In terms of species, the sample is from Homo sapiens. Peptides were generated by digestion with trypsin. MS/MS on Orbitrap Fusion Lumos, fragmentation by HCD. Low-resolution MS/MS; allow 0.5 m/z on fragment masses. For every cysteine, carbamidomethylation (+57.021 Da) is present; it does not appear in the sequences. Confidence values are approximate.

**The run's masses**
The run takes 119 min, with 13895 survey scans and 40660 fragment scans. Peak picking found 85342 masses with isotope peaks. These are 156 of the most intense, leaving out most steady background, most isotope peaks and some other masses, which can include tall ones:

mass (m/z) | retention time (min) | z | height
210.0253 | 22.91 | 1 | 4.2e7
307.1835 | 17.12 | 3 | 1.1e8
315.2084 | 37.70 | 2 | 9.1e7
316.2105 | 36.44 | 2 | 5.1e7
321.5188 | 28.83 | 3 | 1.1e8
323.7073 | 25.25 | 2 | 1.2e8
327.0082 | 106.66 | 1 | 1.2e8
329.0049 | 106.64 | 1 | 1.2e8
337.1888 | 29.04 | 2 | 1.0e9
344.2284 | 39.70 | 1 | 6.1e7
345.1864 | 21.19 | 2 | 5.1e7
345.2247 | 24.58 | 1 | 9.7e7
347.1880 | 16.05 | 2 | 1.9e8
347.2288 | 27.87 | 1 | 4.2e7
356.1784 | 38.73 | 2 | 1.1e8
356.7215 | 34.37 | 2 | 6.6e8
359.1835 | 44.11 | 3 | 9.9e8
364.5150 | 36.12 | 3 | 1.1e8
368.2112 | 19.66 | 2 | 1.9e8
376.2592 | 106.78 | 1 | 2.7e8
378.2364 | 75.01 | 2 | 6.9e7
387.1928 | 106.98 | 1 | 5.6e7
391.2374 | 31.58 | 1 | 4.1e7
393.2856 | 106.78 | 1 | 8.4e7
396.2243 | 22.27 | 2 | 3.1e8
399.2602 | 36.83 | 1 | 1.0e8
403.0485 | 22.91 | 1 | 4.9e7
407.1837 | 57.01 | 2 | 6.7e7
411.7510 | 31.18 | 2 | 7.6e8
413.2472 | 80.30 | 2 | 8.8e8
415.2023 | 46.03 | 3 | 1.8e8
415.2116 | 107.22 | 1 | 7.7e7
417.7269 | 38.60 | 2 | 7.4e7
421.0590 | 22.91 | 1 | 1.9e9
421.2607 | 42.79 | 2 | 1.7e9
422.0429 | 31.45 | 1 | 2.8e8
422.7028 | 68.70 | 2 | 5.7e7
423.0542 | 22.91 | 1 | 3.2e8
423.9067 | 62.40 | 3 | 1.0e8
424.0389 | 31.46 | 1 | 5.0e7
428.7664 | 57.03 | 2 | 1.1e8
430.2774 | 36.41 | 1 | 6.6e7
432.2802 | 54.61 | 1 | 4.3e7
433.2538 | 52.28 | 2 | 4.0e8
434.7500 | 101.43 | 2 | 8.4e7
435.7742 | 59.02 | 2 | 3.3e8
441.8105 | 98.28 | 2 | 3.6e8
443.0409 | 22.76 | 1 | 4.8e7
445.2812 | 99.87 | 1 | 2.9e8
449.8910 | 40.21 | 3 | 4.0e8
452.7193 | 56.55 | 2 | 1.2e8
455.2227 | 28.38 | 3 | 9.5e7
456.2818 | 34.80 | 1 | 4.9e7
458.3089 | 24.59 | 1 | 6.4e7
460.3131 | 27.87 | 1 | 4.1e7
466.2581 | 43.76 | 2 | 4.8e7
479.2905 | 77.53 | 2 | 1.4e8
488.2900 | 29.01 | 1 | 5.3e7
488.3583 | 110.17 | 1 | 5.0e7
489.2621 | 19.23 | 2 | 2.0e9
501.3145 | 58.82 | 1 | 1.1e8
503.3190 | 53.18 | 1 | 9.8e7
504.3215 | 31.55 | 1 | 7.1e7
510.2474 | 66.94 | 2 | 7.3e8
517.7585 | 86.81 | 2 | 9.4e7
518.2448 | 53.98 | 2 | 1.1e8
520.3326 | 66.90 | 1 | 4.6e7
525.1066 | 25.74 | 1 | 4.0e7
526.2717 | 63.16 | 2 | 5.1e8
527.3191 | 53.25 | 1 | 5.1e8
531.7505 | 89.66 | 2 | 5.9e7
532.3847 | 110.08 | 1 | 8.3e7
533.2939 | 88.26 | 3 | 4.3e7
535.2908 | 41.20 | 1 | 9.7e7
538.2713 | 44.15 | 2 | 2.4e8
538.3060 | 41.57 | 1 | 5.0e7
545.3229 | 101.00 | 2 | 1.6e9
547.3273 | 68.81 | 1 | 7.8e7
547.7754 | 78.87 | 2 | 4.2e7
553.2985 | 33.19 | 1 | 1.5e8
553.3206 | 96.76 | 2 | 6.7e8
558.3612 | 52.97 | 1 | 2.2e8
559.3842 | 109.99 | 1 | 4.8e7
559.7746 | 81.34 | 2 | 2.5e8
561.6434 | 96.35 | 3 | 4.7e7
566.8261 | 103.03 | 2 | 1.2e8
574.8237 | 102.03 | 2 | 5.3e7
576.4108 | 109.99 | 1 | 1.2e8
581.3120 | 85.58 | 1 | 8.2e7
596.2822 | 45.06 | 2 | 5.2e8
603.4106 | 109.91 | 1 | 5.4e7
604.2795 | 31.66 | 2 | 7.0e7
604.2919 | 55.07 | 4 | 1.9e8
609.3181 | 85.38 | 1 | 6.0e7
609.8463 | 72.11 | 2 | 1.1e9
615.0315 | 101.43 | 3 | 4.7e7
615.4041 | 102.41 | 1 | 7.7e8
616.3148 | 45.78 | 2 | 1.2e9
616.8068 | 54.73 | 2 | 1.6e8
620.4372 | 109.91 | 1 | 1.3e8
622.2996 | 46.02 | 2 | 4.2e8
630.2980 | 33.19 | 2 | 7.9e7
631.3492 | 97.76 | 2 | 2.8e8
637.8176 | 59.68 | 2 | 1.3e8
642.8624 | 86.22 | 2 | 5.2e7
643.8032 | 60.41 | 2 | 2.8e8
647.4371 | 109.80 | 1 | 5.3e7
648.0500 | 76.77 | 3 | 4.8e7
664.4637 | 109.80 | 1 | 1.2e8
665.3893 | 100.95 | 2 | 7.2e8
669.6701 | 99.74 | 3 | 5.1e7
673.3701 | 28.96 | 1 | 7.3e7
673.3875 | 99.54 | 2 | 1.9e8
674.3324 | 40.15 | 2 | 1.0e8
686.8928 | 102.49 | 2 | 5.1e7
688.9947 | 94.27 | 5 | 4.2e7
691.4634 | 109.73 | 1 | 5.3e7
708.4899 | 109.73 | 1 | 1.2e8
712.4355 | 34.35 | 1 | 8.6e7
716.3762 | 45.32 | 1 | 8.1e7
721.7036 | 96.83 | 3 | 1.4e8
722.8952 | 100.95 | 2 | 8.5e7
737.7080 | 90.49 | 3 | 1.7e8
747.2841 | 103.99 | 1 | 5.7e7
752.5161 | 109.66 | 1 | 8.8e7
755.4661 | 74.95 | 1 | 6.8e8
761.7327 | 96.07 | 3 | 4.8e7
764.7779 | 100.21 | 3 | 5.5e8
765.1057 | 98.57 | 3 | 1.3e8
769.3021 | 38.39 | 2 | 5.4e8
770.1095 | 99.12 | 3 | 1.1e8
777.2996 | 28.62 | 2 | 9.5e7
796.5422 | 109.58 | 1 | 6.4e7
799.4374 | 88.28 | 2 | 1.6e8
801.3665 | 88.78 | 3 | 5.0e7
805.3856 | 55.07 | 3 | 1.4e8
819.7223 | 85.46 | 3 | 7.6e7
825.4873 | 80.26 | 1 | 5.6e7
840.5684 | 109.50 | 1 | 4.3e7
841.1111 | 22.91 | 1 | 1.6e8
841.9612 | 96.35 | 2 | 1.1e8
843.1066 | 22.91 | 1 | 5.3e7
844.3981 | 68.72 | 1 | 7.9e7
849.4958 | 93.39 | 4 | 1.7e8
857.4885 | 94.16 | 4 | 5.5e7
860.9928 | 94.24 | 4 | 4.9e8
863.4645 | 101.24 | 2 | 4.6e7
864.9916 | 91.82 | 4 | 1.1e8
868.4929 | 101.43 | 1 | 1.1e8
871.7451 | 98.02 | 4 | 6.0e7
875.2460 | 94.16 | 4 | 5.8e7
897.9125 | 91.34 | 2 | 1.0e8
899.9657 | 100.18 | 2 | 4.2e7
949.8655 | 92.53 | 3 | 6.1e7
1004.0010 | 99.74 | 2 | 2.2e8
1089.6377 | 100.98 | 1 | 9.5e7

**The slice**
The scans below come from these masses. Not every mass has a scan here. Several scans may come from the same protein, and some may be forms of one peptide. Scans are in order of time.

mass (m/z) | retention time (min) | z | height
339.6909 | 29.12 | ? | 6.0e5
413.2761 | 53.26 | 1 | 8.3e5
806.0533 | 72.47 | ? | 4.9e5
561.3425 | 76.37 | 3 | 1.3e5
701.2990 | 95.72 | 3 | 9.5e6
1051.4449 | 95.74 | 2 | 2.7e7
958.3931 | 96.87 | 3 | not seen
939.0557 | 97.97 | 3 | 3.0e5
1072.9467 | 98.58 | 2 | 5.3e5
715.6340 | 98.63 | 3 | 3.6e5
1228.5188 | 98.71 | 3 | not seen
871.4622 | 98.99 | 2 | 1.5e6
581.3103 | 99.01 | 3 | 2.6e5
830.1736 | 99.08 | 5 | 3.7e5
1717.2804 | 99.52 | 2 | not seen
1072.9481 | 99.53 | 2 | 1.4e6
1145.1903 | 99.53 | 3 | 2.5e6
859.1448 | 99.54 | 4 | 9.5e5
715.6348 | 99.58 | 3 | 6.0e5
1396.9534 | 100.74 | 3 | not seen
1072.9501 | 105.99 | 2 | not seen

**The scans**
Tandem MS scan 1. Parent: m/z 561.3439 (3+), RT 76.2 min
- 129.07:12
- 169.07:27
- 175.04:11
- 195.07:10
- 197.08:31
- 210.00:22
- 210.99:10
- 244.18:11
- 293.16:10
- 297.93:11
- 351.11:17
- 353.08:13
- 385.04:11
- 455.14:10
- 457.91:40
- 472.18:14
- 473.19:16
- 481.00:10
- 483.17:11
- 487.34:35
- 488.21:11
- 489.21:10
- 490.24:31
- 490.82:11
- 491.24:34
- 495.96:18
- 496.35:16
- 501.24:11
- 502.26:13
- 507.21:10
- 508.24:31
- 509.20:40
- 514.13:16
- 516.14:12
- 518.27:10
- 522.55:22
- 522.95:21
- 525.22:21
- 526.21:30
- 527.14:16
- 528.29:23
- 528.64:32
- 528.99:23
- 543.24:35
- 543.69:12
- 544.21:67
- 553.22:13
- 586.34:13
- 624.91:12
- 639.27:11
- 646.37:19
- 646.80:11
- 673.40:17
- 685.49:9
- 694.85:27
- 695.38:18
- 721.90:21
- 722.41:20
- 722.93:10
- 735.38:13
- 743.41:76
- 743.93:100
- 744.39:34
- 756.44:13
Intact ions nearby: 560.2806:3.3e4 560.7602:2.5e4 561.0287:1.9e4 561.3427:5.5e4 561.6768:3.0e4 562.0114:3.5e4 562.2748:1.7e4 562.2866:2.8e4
Candidates, best first: no confident match

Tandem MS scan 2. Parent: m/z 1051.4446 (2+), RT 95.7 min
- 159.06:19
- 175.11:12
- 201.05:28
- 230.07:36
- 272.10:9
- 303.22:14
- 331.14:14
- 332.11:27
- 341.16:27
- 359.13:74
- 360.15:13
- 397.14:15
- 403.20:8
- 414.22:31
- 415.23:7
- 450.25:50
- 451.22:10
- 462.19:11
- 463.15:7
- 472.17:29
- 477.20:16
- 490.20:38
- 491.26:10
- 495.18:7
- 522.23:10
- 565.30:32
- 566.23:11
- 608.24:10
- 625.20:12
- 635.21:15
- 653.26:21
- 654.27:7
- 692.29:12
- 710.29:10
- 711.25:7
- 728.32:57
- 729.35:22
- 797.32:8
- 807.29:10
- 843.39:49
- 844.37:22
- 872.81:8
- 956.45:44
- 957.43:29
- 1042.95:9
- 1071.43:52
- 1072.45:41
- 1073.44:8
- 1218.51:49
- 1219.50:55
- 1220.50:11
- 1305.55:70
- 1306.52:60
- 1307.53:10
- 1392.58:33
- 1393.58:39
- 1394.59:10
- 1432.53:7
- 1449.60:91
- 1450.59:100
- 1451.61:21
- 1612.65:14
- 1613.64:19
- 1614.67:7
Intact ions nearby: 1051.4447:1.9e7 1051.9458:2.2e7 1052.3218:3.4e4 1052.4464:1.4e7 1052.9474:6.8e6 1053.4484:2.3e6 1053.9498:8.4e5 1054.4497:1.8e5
Candidates, best first:
1. SAAEMYGSSFDLDYDFQR	secure, 99%
From: a variant or close relative of Heterogeneous nuclear ribonucleoproteins C1/C2 (HNRNPC, P07910)
Labelled peaks: [(1450.59, "y12 iso1"), (1449.60, "y12"), (359.13, "b4"), (1305.55, "y10"), (1306.52, "y10 iso1"), (728.32, "y5"), (1071.43, "y8"), (450.25, "y3"), (843.39, "y6"), (1218.51, "y9"), (956.45, "y7"), (1072.45, "y8 iso1"), (490.20, "b5"), (230.07, "b3"), (1392.58, "y11"), (565.30, "y4"), (472.17, "b5-H2O"), (957.43, "y7 iso1"), (341.16, "b4-H2O"), (844.37, "y6 iso1"), (729.35, "y5 iso1"), (653.26, "b6"), (159.06, "b2"), (635.21, "b6-H2O"), (1612.65, "y13"), (331.14, "a4"), (303.22, "y2"), (360.15, "b4 iso1"), (692.29, "b7-H2O"), (175.11, "y1"), (625.20, "a6"), (462.19, "a5"), (566.23, "y4 iso1"), (451.22, "y3 iso1"), (710.29, "b7"), (807.29, "y13²⁺"), (491.26, "b5 iso1"), (797.32, "b8"), (872.81, "y14²⁺"), (1432.53, "y12-NH3"), (654.27, "b6 iso1")]

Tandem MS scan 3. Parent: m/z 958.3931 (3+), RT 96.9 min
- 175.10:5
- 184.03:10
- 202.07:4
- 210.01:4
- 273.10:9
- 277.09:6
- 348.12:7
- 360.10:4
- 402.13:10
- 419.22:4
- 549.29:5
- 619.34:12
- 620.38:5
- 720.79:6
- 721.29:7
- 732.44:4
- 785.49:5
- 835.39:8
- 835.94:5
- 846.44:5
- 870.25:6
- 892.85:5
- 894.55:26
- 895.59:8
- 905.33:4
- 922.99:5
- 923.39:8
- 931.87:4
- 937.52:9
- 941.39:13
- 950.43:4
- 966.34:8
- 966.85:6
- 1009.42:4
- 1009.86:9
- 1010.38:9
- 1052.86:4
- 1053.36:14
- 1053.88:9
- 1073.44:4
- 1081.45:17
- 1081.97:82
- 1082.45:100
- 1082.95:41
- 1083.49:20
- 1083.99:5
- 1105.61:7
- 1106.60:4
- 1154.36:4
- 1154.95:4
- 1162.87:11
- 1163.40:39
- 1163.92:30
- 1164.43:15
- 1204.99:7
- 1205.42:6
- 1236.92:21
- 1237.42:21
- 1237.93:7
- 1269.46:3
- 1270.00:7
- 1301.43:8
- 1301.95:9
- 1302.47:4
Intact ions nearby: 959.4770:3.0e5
Candidates, best first:
1. (carb)-SAAEM(ox)YGSSFDLDYDFQRDYYDR	outside chance, 35%
From: a variant or close relative of Heterogeneous nuclear ribonucleoproteins C1/C2 (HNRNPC, P07910), if the peptide is right
Labelled peaks: [(1163.40, "y18²⁺"), (1236.92, "y19²⁺"), (1081.45, "y17²⁺"), (1053.36, "y16²⁺"), (184.03, "b2-H2O"), (402.13, "b4"), (273.10, "b3"), (1009.86, "y15²⁺"), (1301.43, "y20²⁺"), (1205.42, "b11"), (720.79, "y10²⁺"), (175.10, "y1"), (549.29, "b5"), (202.07, "b2")]

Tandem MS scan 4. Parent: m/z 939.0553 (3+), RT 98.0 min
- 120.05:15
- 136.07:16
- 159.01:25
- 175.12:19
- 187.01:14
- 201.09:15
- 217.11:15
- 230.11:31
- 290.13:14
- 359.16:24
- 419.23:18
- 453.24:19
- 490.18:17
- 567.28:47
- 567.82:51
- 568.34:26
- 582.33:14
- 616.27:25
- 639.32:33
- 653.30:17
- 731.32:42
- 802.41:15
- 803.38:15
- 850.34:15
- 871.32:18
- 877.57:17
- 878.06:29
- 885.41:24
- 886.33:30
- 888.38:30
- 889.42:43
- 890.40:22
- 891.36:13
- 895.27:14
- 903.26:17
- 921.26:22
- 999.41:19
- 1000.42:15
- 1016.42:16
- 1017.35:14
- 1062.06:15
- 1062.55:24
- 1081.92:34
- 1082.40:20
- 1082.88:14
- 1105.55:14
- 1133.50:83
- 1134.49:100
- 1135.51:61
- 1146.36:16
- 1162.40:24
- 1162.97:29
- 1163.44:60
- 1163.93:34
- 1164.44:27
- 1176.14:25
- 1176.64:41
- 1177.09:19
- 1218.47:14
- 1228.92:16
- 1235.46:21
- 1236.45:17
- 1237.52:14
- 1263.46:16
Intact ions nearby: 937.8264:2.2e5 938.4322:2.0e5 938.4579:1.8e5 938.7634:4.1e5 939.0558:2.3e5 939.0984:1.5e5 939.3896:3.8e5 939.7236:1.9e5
Relative to scan 2, the neutral mass is about 713.27 Da heavier. Shared peaks include scan 2's b2, b3, b4, b5, b6 and y1. Moved by the same mass, divided by the ion's charge: that scan's y2 to 1016.42 (y7 here), y13²⁺ to 1163.93 (y18²⁺ here).
Candidates, best first:
1. SAAEMYGSSFDLDYDFQR(cit)DYYDR	probable, 90%
From: a variant or close relative of Heterogeneous nuclear ribonucleoproteins C1/C2 (HNRNPC, P07910)
Labelled peaks: [(731.32, "y5"), (1081.92, "y17²⁺"), (1163.93, "y18²⁺"), (230.11, "b3"), (886.33, "y21³⁺"), (888.38, "y6"), (616.27, "y4"), (159.01, "b2"), (359.16, "b4"), (453.24, "y3"), (999.41, "y7-NH3"), (175.12, "y1"), (871.32, "y6-NH3"), (653.30, "b6"), (490.18, "b5"), (1146.36, "b11"), (136.07, "Y immonium"), (1016.42, "y7"), (1263.46, "b21²⁺"), (1228.92, "y19²⁺"), (120.05, "F immonium"), (1000.42, "y7-NH3 iso1"), (582.33, "y8²⁺"), (290.13, "y2")]

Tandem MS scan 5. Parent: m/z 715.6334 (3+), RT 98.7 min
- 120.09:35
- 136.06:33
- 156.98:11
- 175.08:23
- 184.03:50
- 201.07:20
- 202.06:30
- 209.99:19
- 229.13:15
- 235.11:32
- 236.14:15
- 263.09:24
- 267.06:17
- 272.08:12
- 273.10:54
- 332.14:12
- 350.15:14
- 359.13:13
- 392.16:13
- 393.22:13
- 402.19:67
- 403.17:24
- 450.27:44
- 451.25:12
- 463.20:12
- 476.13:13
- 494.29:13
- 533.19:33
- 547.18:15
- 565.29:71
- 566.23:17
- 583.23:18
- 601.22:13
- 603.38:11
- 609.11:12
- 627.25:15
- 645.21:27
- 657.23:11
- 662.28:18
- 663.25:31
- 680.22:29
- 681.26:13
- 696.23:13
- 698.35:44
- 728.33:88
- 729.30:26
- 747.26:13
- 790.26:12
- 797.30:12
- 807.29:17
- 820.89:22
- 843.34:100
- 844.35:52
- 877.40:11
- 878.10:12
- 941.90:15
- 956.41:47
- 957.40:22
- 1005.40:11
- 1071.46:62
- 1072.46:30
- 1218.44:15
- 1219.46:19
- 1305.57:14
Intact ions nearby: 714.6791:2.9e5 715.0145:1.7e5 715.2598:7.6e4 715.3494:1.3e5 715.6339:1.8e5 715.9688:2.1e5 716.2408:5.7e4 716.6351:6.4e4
Compared with scan 2, the neutral mass is about 43.00 Da heavier. The peaks in common include that scan's y4, y5, y6, y7, y8, y9, y10 and y13²⁺. Shifted by that mass: scan 2's b2 to 202.06, b3 to 273.10, b4 to 402.19, b5 to 533.19, b6 to 696.23.
Candidates, best first:
1. (carb)-SAAEMYGSSFDLDYDFQR	probable, 90%
From: a variant or close relative of Heterogeneous nuclear ribonucleoproteins C1/C2 (HNRNPC, P07910)
Labelled peaks: [(843.34, "y6"), (728.33, "y5"), (565.29, "y4"), (402.19, "b4"), (1071.46, "y8"), (273.10, "b3"), (844.35, "y6 iso1"), (184.03, "b2-H2O"), (956.41, "y7"), (450.27, "y3"), (120.09, "F immonium"), (533.19, "b5"), (136.06, "Y immonium"), (202.06, "b2"), (1072.46, "y8 iso1"), (729.30, "y5 iso1"), (403.17, "b4 iso1"), (175.08, "y1"), (957.40, "y7 iso1"), (566.23, "y4 iso1"), (807.29, "y13²⁺"), (1218.44, "y9"), (1305.57, "y10"), (696.23, "b6"), (451.25, "y3 iso1")]

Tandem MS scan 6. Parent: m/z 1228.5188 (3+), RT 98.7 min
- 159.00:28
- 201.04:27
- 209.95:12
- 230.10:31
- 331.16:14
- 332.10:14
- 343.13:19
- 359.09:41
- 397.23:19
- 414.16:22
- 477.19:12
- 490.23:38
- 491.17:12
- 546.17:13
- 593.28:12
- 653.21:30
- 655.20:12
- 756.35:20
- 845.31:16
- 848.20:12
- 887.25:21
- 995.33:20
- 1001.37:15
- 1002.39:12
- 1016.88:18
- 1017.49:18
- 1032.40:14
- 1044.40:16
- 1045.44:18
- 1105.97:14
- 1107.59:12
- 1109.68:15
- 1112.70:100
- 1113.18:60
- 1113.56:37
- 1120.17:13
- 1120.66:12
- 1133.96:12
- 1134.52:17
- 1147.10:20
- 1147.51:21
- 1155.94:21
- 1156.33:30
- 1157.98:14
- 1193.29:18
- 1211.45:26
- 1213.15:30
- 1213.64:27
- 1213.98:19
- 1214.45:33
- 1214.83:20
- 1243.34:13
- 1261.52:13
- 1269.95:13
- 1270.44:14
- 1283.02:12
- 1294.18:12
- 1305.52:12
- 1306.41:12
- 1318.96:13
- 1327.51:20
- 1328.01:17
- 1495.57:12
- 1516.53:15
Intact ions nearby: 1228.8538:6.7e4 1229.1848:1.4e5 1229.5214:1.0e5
Against scan 4, the neutral mass is about 868.39 Da heavier. Recurring here: that scan's b2, b3, b4, b5 and b6. Moved by the same mass, divided by the ion's charge: scan 4's y8²⁺ to 1016.88 (y15²⁺ here), y17²⁺ to 1516.53 (y24²⁺ here).
Candidates, best first:
1. SAAEMYGSSFDLDYDFQRDYYDR(cit)MYSYPAR	favoured, 80%
2. SAAEMYGSSFDLDYDFQR(cit)DYYDRMYSYPAR	outside chance, 10%
From: a variant or close relative of Heterogeneous nuclear ribonucleoproteins C1/C2 (HNRNPC, P07910)
Labelled peaks (best match): [(359.09, "b4"), (490.23, "b5"), (230.10, "b3"), (1213.15, "y18²⁺"), (653.21, "b6"), (159.00, "b2"), (1155.94, "y17²⁺"), (887.25, "y7"), (756.35, "y6"), (1327.51, "y20²⁺"), (343.13, "y3"), (1016.88, "y15²⁺"), (1044.40, "y8"), (1516.53, "y24²⁺"), (1269.95, "y19²⁺"), (593.28, "y5"), (1305.52, "y10-NH3"), (1306.41, "y10-NH3 iso1"), (491.17, "b5 iso1")]

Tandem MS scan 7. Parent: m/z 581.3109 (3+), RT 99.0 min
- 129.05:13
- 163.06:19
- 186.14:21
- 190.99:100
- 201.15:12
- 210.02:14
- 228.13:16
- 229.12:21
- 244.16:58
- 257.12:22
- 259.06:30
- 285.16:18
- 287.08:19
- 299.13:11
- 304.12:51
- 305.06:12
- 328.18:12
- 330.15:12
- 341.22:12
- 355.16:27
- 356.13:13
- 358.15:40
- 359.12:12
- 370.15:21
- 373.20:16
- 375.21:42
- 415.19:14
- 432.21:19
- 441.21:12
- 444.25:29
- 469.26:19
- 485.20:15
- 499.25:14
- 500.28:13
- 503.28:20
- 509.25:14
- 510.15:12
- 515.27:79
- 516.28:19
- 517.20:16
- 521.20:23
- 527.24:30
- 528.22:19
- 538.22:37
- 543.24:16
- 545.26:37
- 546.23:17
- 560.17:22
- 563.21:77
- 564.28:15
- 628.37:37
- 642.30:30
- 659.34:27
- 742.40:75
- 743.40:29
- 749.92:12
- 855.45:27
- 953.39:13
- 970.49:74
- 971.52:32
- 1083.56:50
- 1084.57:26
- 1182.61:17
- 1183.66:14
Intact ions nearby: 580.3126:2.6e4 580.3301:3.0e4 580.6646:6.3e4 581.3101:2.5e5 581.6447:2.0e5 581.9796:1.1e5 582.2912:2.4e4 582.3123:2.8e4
Candidates, best first:
1. (carb)-M(ox)IAGQVLDINLAAEPK	probable, 90%
From: Heterogeneous nuclear ribonucleoproteins C1/C2 (HNRNPC, P07910)
Labelled peaks: [(190.99, "b1"), (515.27, "y5"), (742.40, "y7"), (970.49, "y9"), (244.16, "y2"), (304.12, "b2"), (1083.56, "y10"), (375.21, "b3"), (628.37, "y6"), (971.52, "y9 iso1"), (642.30, "b6-NH3"), (743.40, "y7 iso1"), (444.25, "y4"), (659.34, "b6"), (855.45, "y8"), (355.16, "y3-H2O"), (1084.57, "y10 iso1"), (560.17, "b5"), (163.06, "a1"), (432.21, "b4"), (516.28, "y5 iso1"), (1182.61, "y11"), (543.24, "b5-NH3"), (373.20, "y3"), (1183.66, "y11 iso1"), (129.05, "y1-H2O"), (749.92, "b14²⁺")]

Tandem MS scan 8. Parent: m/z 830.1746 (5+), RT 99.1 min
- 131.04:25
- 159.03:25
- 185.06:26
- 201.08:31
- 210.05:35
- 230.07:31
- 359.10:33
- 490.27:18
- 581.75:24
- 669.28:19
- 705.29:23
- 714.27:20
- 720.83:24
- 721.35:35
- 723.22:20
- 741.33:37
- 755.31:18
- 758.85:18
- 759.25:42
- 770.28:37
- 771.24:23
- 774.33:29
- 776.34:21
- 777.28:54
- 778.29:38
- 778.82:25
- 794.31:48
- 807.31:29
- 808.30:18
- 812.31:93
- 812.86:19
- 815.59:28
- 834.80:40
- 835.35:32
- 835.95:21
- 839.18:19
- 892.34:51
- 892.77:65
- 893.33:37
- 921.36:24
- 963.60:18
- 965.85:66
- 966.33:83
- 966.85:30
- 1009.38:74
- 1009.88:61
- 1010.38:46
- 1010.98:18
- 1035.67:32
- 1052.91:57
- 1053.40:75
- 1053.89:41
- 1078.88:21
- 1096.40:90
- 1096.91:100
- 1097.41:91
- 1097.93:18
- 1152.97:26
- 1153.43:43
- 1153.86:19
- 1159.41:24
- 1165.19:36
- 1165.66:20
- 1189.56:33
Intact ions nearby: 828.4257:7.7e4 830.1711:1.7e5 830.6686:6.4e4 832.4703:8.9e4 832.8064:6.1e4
Candidates, best first:
1. SAAEMYGSVTEHPSPSPLLSSSFDLDYDFQRDYYDR via the M+1 peak	probable, 90%
From: Heterogeneous nuclear ribonucleoproteins C1/C2 (HNRNPC, P07910)
Labelled peaks: [(1153.43, "y18²⁺"), (359.10, "b4"), (230.07, "b3"), (159.03, "b2"), (131.04, "a2"), (581.75, "y8²⁺"), (921.36, "b18²⁺"), (720.83, "y10²⁺"), (714.27, "y5-NH3"), (839.18, "y20³⁺"), (490.27, "b5")]

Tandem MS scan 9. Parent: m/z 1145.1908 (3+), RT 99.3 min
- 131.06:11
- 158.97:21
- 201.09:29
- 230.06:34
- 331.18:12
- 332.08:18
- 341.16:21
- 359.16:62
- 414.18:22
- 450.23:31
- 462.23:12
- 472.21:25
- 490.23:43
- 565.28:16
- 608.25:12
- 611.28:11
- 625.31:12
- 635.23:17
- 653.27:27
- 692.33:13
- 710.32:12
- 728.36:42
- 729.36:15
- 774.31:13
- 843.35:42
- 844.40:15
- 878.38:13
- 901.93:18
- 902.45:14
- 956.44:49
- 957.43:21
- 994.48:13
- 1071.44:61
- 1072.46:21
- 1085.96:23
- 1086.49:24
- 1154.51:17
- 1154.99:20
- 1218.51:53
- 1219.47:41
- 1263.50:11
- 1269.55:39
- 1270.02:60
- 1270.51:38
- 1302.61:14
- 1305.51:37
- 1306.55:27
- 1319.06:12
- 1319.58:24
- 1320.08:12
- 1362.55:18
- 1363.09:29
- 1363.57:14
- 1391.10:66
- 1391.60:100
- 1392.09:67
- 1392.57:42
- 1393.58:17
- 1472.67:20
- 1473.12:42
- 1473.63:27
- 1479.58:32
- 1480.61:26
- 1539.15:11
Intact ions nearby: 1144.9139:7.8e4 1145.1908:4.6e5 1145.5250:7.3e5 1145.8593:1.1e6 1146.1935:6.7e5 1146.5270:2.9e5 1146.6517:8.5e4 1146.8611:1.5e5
Candidates, best first:
1. SAAEMYGSVTEHPSPSPLLSSSFDLDYDFQR	secure, 99%
From: Heterogeneous nuclear ribonucleoproteins C1/C2 (HNRNPC, P07910)
Labelled peaks: [(1391.60, "y25²⁺"), (359.16, "b4"), (1071.44, "y8"), (1270.02, "y22²⁺"), (1218.51, "y9"), (956.44, "y7"), (490.23, "b5"), (1473.12, "y26²⁺"), (1392.57, "y11"), (843.35, "y6"), (728.36, "y5"), (1219.47, "y9 iso1"), (1305.51, "y10"), (230.06, "b3"), (1479.58, "y12"), (450.23, "y3"), (1363.09, "y24²⁺"), (653.27, "b6"), (1306.55, "y10 iso1"), (1480.61, "y12 iso1"), (472.21, "b5-H2O"), (1319.58, "y23²⁺"), (1085.96, "y19²⁺"), (957.43, "y7 iso1"), (341.16, "b4-H2O"), (158.97, "b2"), (1072.46, "y8 iso1"), (1154.99, "y20²⁺"), (901.93, "y15²⁺"), (1393.58, "y11 iso1"), (635.23, "b6-H2O"), (565.28, "y4"), (729.36, "y5 iso1"), (844.40, "y6 iso1"), (878.38, "b9-H2O"), (692.33, "b7-H2O"), (462.23, "a5"), (331.18, "a4"), (710.32, "b7 or y5-H2O"), (131.06, "a2"), (1263.50, "b12")]

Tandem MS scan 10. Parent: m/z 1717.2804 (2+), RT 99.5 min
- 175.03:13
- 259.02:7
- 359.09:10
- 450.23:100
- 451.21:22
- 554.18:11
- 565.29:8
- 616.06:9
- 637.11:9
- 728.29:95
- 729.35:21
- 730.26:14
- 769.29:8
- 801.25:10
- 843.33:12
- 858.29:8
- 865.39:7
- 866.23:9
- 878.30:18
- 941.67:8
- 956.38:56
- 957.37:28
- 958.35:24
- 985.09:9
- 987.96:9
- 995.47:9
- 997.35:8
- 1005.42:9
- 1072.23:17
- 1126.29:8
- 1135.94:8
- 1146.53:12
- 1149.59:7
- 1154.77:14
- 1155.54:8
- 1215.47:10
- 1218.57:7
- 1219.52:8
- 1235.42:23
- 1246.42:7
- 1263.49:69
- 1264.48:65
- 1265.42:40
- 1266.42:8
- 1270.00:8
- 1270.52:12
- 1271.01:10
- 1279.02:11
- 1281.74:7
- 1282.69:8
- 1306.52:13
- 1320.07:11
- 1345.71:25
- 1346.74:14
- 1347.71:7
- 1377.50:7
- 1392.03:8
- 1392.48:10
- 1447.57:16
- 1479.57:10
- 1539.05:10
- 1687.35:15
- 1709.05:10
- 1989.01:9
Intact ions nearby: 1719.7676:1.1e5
The same neutral mass as scan 9, in a different charge state and at about the same time. Recurring here: that scan's y5, y6, y7, y9, y11, y12, y20²⁺ and y22²⁺.
Candidates, best first:
1. SAAEMYGSVTEHPSPSPLLSSSFDLDYDFQR	secure, 99%
From: Heterogeneous nuclear ribonucleoproteins C1/C2 (HNRNPC, P07910)
Labelled peaks: [(450.23, "y3"), (728.29, "y5"), (1263.49, "b12"), (1264.48, "b12 iso1"), (956.38, "y7"), (957.37, "y7 iso1"), (1235.42, "a12"), (451.21, "y3 iso1"), (729.35, "y5 iso1"), (878.30, "b9-H2O"), (1447.57, "b14"), (1154.77, "y20²⁺"), (175.03, "y1"), (843.33, "y6"), (359.09, "b4"), (1392.48, "y11"), (1709.05, "prec-NH3²⁺"), (1479.57, "y12"), (985.09, "y17-H2O²⁺"), (997.35, "b10"), (1219.52, "y21²⁺"), (565.29, "y4"), (769.29, "a8"), (1270.00, "y22²⁺"), (1126.29, "b11"), (1218.57, "y9"), (1246.42, "b12-NH3")]

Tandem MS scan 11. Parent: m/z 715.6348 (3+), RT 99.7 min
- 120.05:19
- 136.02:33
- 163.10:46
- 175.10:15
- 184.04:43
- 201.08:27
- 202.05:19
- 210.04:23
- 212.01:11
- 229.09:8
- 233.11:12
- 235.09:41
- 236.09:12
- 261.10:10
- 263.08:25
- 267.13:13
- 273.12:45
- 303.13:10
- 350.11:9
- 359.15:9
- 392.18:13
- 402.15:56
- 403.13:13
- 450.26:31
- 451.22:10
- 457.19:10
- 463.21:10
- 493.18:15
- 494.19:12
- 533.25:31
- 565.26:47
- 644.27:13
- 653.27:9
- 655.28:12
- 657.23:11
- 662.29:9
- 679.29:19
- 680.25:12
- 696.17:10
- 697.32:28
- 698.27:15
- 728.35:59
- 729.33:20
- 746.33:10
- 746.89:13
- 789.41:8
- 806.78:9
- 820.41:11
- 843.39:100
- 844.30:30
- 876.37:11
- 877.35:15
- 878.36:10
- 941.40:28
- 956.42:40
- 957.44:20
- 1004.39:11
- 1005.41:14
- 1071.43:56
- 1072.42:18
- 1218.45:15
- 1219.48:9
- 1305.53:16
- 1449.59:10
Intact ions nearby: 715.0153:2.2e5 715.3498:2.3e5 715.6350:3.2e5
The same precursor as scan 5. The peaks in common include scan 5's y3, y4, y5, y6, y7, y8, y9 and y10.
Candidates, best first:
1. (carb)-SAAEMYGSSFDLDYDFQR	probable, 90%
From: a variant or close relative of Heterogeneous nuclear ribonucleoproteins C1/C2 (HNRNPC, P07910)
Labelled peaks: [(843.39, "y6"), (728.35, "y5"), (402.15, "b4"), (1071.43, "y8"), (565.26, "y4"), (273.12, "b3"), (184.04, "b2-H2O"), (956.42, "y7"), (136.02, "Y immonium"), (533.25, "b5"), (450.26, "y3"), (844.30, "y6 iso1"), (957.44, "y7 iso1"), (729.33, "y5 iso1"), (120.05, "F immonium"), (1072.42, "y8 iso1"), (1305.53, "y10"), (175.10, "y1"), (1218.45, "y9"), (403.13, "b4 iso1"), (644.27, "y10-H2O²⁺"), (267.13, "b5²⁺"), (696.17, "b6"), (451.22, "y3 iso1"), (303.13, "y2"), (1449.59, "y12"), (653.27, "y10²⁺"), (1219.48, "y9 iso1"), (806.78, "y13²⁺")]

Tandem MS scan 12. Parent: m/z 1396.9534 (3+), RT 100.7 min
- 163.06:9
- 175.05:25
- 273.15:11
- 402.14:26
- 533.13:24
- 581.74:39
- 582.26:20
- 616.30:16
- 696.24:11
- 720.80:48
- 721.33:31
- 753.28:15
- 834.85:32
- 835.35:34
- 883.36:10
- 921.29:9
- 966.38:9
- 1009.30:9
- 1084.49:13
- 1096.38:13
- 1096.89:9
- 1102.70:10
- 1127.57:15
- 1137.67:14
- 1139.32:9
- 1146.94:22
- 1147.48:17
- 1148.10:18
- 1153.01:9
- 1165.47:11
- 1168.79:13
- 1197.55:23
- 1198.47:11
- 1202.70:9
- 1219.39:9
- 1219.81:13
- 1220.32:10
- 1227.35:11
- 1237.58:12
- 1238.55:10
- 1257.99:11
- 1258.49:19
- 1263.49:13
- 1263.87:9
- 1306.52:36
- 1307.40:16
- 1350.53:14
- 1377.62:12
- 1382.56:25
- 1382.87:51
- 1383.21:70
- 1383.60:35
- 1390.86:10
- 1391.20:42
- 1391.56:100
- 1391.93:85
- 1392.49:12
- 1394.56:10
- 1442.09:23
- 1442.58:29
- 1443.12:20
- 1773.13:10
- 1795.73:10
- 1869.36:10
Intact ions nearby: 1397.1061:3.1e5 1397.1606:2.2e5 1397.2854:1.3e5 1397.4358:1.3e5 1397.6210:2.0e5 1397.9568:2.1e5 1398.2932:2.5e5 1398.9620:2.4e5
Candidates, best first:
1. (carb)-SAAEMYGSVTEHPSPSPLLSSSFDLDYDFQRDYYDR	uncertain, 40%
From: Heterogeneous nuclear ribonucleoproteins C1/C2 (HNRNPC, P07910), if the peptide is right
Labelled peaks: [(720.80, "y10²⁺"), (1391.20, "prec-H2O³⁺"), (581.74, "y8²⁺"), (1306.52, "b12"), (835.35, "y12²⁺"), (1442.58, "y24²⁺"), (402.14, "b4"), (175.05, "y1"), (533.13, "b5"), (1258.49, "y20²⁺"), (1307.40, "b12 iso1"), (616.30, "y4"), (753.28, "b7"), (1350.53, "y22²⁺"), (1096.38, "y17²⁺"), (1263.49, "y32³⁺"), (1219.81, "y31³⁺"), (1084.49, "y27³⁺"), (273.15, "b3"), (1165.47, "y30³⁺"), (696.24, "b6"), (921.29, "b9-H2O"), (1153.01, "y18²⁺"), (1009.30, "y15²⁺")]

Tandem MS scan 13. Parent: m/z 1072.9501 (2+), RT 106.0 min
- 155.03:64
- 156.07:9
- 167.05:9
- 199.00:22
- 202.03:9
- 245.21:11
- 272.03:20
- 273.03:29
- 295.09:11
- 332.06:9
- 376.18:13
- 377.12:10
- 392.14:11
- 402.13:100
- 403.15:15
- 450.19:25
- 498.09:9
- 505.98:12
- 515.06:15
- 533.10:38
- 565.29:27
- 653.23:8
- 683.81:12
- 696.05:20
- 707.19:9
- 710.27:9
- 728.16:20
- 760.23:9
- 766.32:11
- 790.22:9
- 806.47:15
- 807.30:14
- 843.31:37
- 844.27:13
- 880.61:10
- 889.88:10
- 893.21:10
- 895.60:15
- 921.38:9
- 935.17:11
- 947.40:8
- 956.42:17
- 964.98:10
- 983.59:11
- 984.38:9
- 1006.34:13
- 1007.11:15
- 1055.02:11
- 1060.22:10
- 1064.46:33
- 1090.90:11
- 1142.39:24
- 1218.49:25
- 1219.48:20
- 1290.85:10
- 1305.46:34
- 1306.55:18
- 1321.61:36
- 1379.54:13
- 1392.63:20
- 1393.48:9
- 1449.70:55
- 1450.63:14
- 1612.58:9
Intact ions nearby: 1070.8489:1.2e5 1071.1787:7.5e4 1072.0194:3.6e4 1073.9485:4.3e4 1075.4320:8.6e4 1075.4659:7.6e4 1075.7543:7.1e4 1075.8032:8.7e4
The same neutral mass as scan 11, in a different charge state, but 6 min later. Shared peaks include scan 11's y4, y5, y6, y7, y9, y10, y10²⁺ and y12.
Candidates, best first:
1. (carb)-SAAEMYGSSFDLDYDFQR	probable, 90%
From: a variant or close relative of Heterogeneous nuclear ribonucleoproteins C1/C2 (HNRNPC, P07910)
Labelled peaks: [(402.13, "b4"), (1449.70, "y12"), (533.10, "b5"), (843.31, "y6"), (1305.46, "y10"), (273.03, "b3"), (565.29, "y4"), (1218.49, "y9"), (450.19, "y3"), (1392.63, "y11"), (1219.48, "y9 iso1"), (728.16, "y5"), (1306.55, "y10 iso1"), (956.42, "y7"), (403.15, "b4 iso1"), (515.06, "b5-H2O"), (1450.63, "y12 iso1"), (844.27, "y6 iso1"), (245.21, "a3"), (1393.48, "y11 iso1"), (1612.58, "y13"), (202.03, "b2"), (710.27, "y5-H2O"), (653.23, "y10²⁺")]

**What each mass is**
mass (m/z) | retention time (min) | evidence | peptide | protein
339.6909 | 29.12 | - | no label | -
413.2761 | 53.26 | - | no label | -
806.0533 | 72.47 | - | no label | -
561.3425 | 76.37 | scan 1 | no label | -
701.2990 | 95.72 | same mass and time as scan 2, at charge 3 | SAAEMYGSSFDLDYDFQR | a variant or close relative of HNRNPC
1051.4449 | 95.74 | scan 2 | SAAEMYGSSFDLDYDFQR | a variant or close relative of HNRNPC
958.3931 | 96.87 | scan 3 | (carb)-SAAEM(ox)YGSSFDLDYDFQRDYYDR (only a guess) | a variant or close relative of HNRNPC, if the peptide is right
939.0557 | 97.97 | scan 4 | SAAEMYGSSFDLDYDFQR(cit)DYYDR | a variant or close relative of HNRNPC
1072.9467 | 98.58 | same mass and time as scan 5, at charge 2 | (carb)-SAAEMYGSSFDLDYDFQR | a variant or close relative of HNRNPC
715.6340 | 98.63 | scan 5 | (carb)-SAAEMYGSSFDLDYDFQR | a variant or close relative of HNRNPC
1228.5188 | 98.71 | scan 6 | SAAEMYGSSFDLDYDFQRDYYDR(cit)MYSYPAR (site uncertain) | a variant or close relative of HNRNPC
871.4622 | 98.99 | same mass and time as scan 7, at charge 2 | (carb)-M(ox)IAGQVLDINLAAEPK | HNRNPC
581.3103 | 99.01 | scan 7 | (carb)-M(ox)IAGQVLDINLAAEPK | HNRNPC
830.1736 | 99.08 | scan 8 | SAAEMYGSVTEHPSPSPLLSSSFDLDYDFQRDYYDR via the M+1 peak | HNRNPC
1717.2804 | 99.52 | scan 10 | SAAEMYGSVTEHPSPSPLLSSSFDLDYDFQR | HNRNPC
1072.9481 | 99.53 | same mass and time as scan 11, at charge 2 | (carb)-SAAEMYGSSFDLDYDFQR | a variant or close relative of HNRNPC
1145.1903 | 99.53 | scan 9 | SAAEMYGSVTEHPSPSPLLSSSFDLDYDFQR | HNRNPC
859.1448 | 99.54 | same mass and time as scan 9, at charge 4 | SAAEMYGSVTEHPSPSPLLSSSFDLDYDFQR | HNRNPC
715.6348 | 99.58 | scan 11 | (carb)-SAAEMYGSSFDLDYDFQR | a variant or close relative of HNRNPC
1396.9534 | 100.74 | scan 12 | (carb)-SAAEMYGSVTEHPSPSPLLSSSFDLDYDFQRDYYDR (only a guess) | HNRNPC, if the peptide is right
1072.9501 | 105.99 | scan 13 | (carb)-SAAEMYGSSFDLDYDFQR | a variant or close relative of HNRNPC

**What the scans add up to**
- Scans 2, 4, 5, 6, 7, 8, 9, 10, 11 and 13: 6 peptides of Heterogeneous nuclear ribonucleoproteins C1/C2 (HNRNPC, P07910) or of its close relatives. Scans 3 and 12 may belong here too.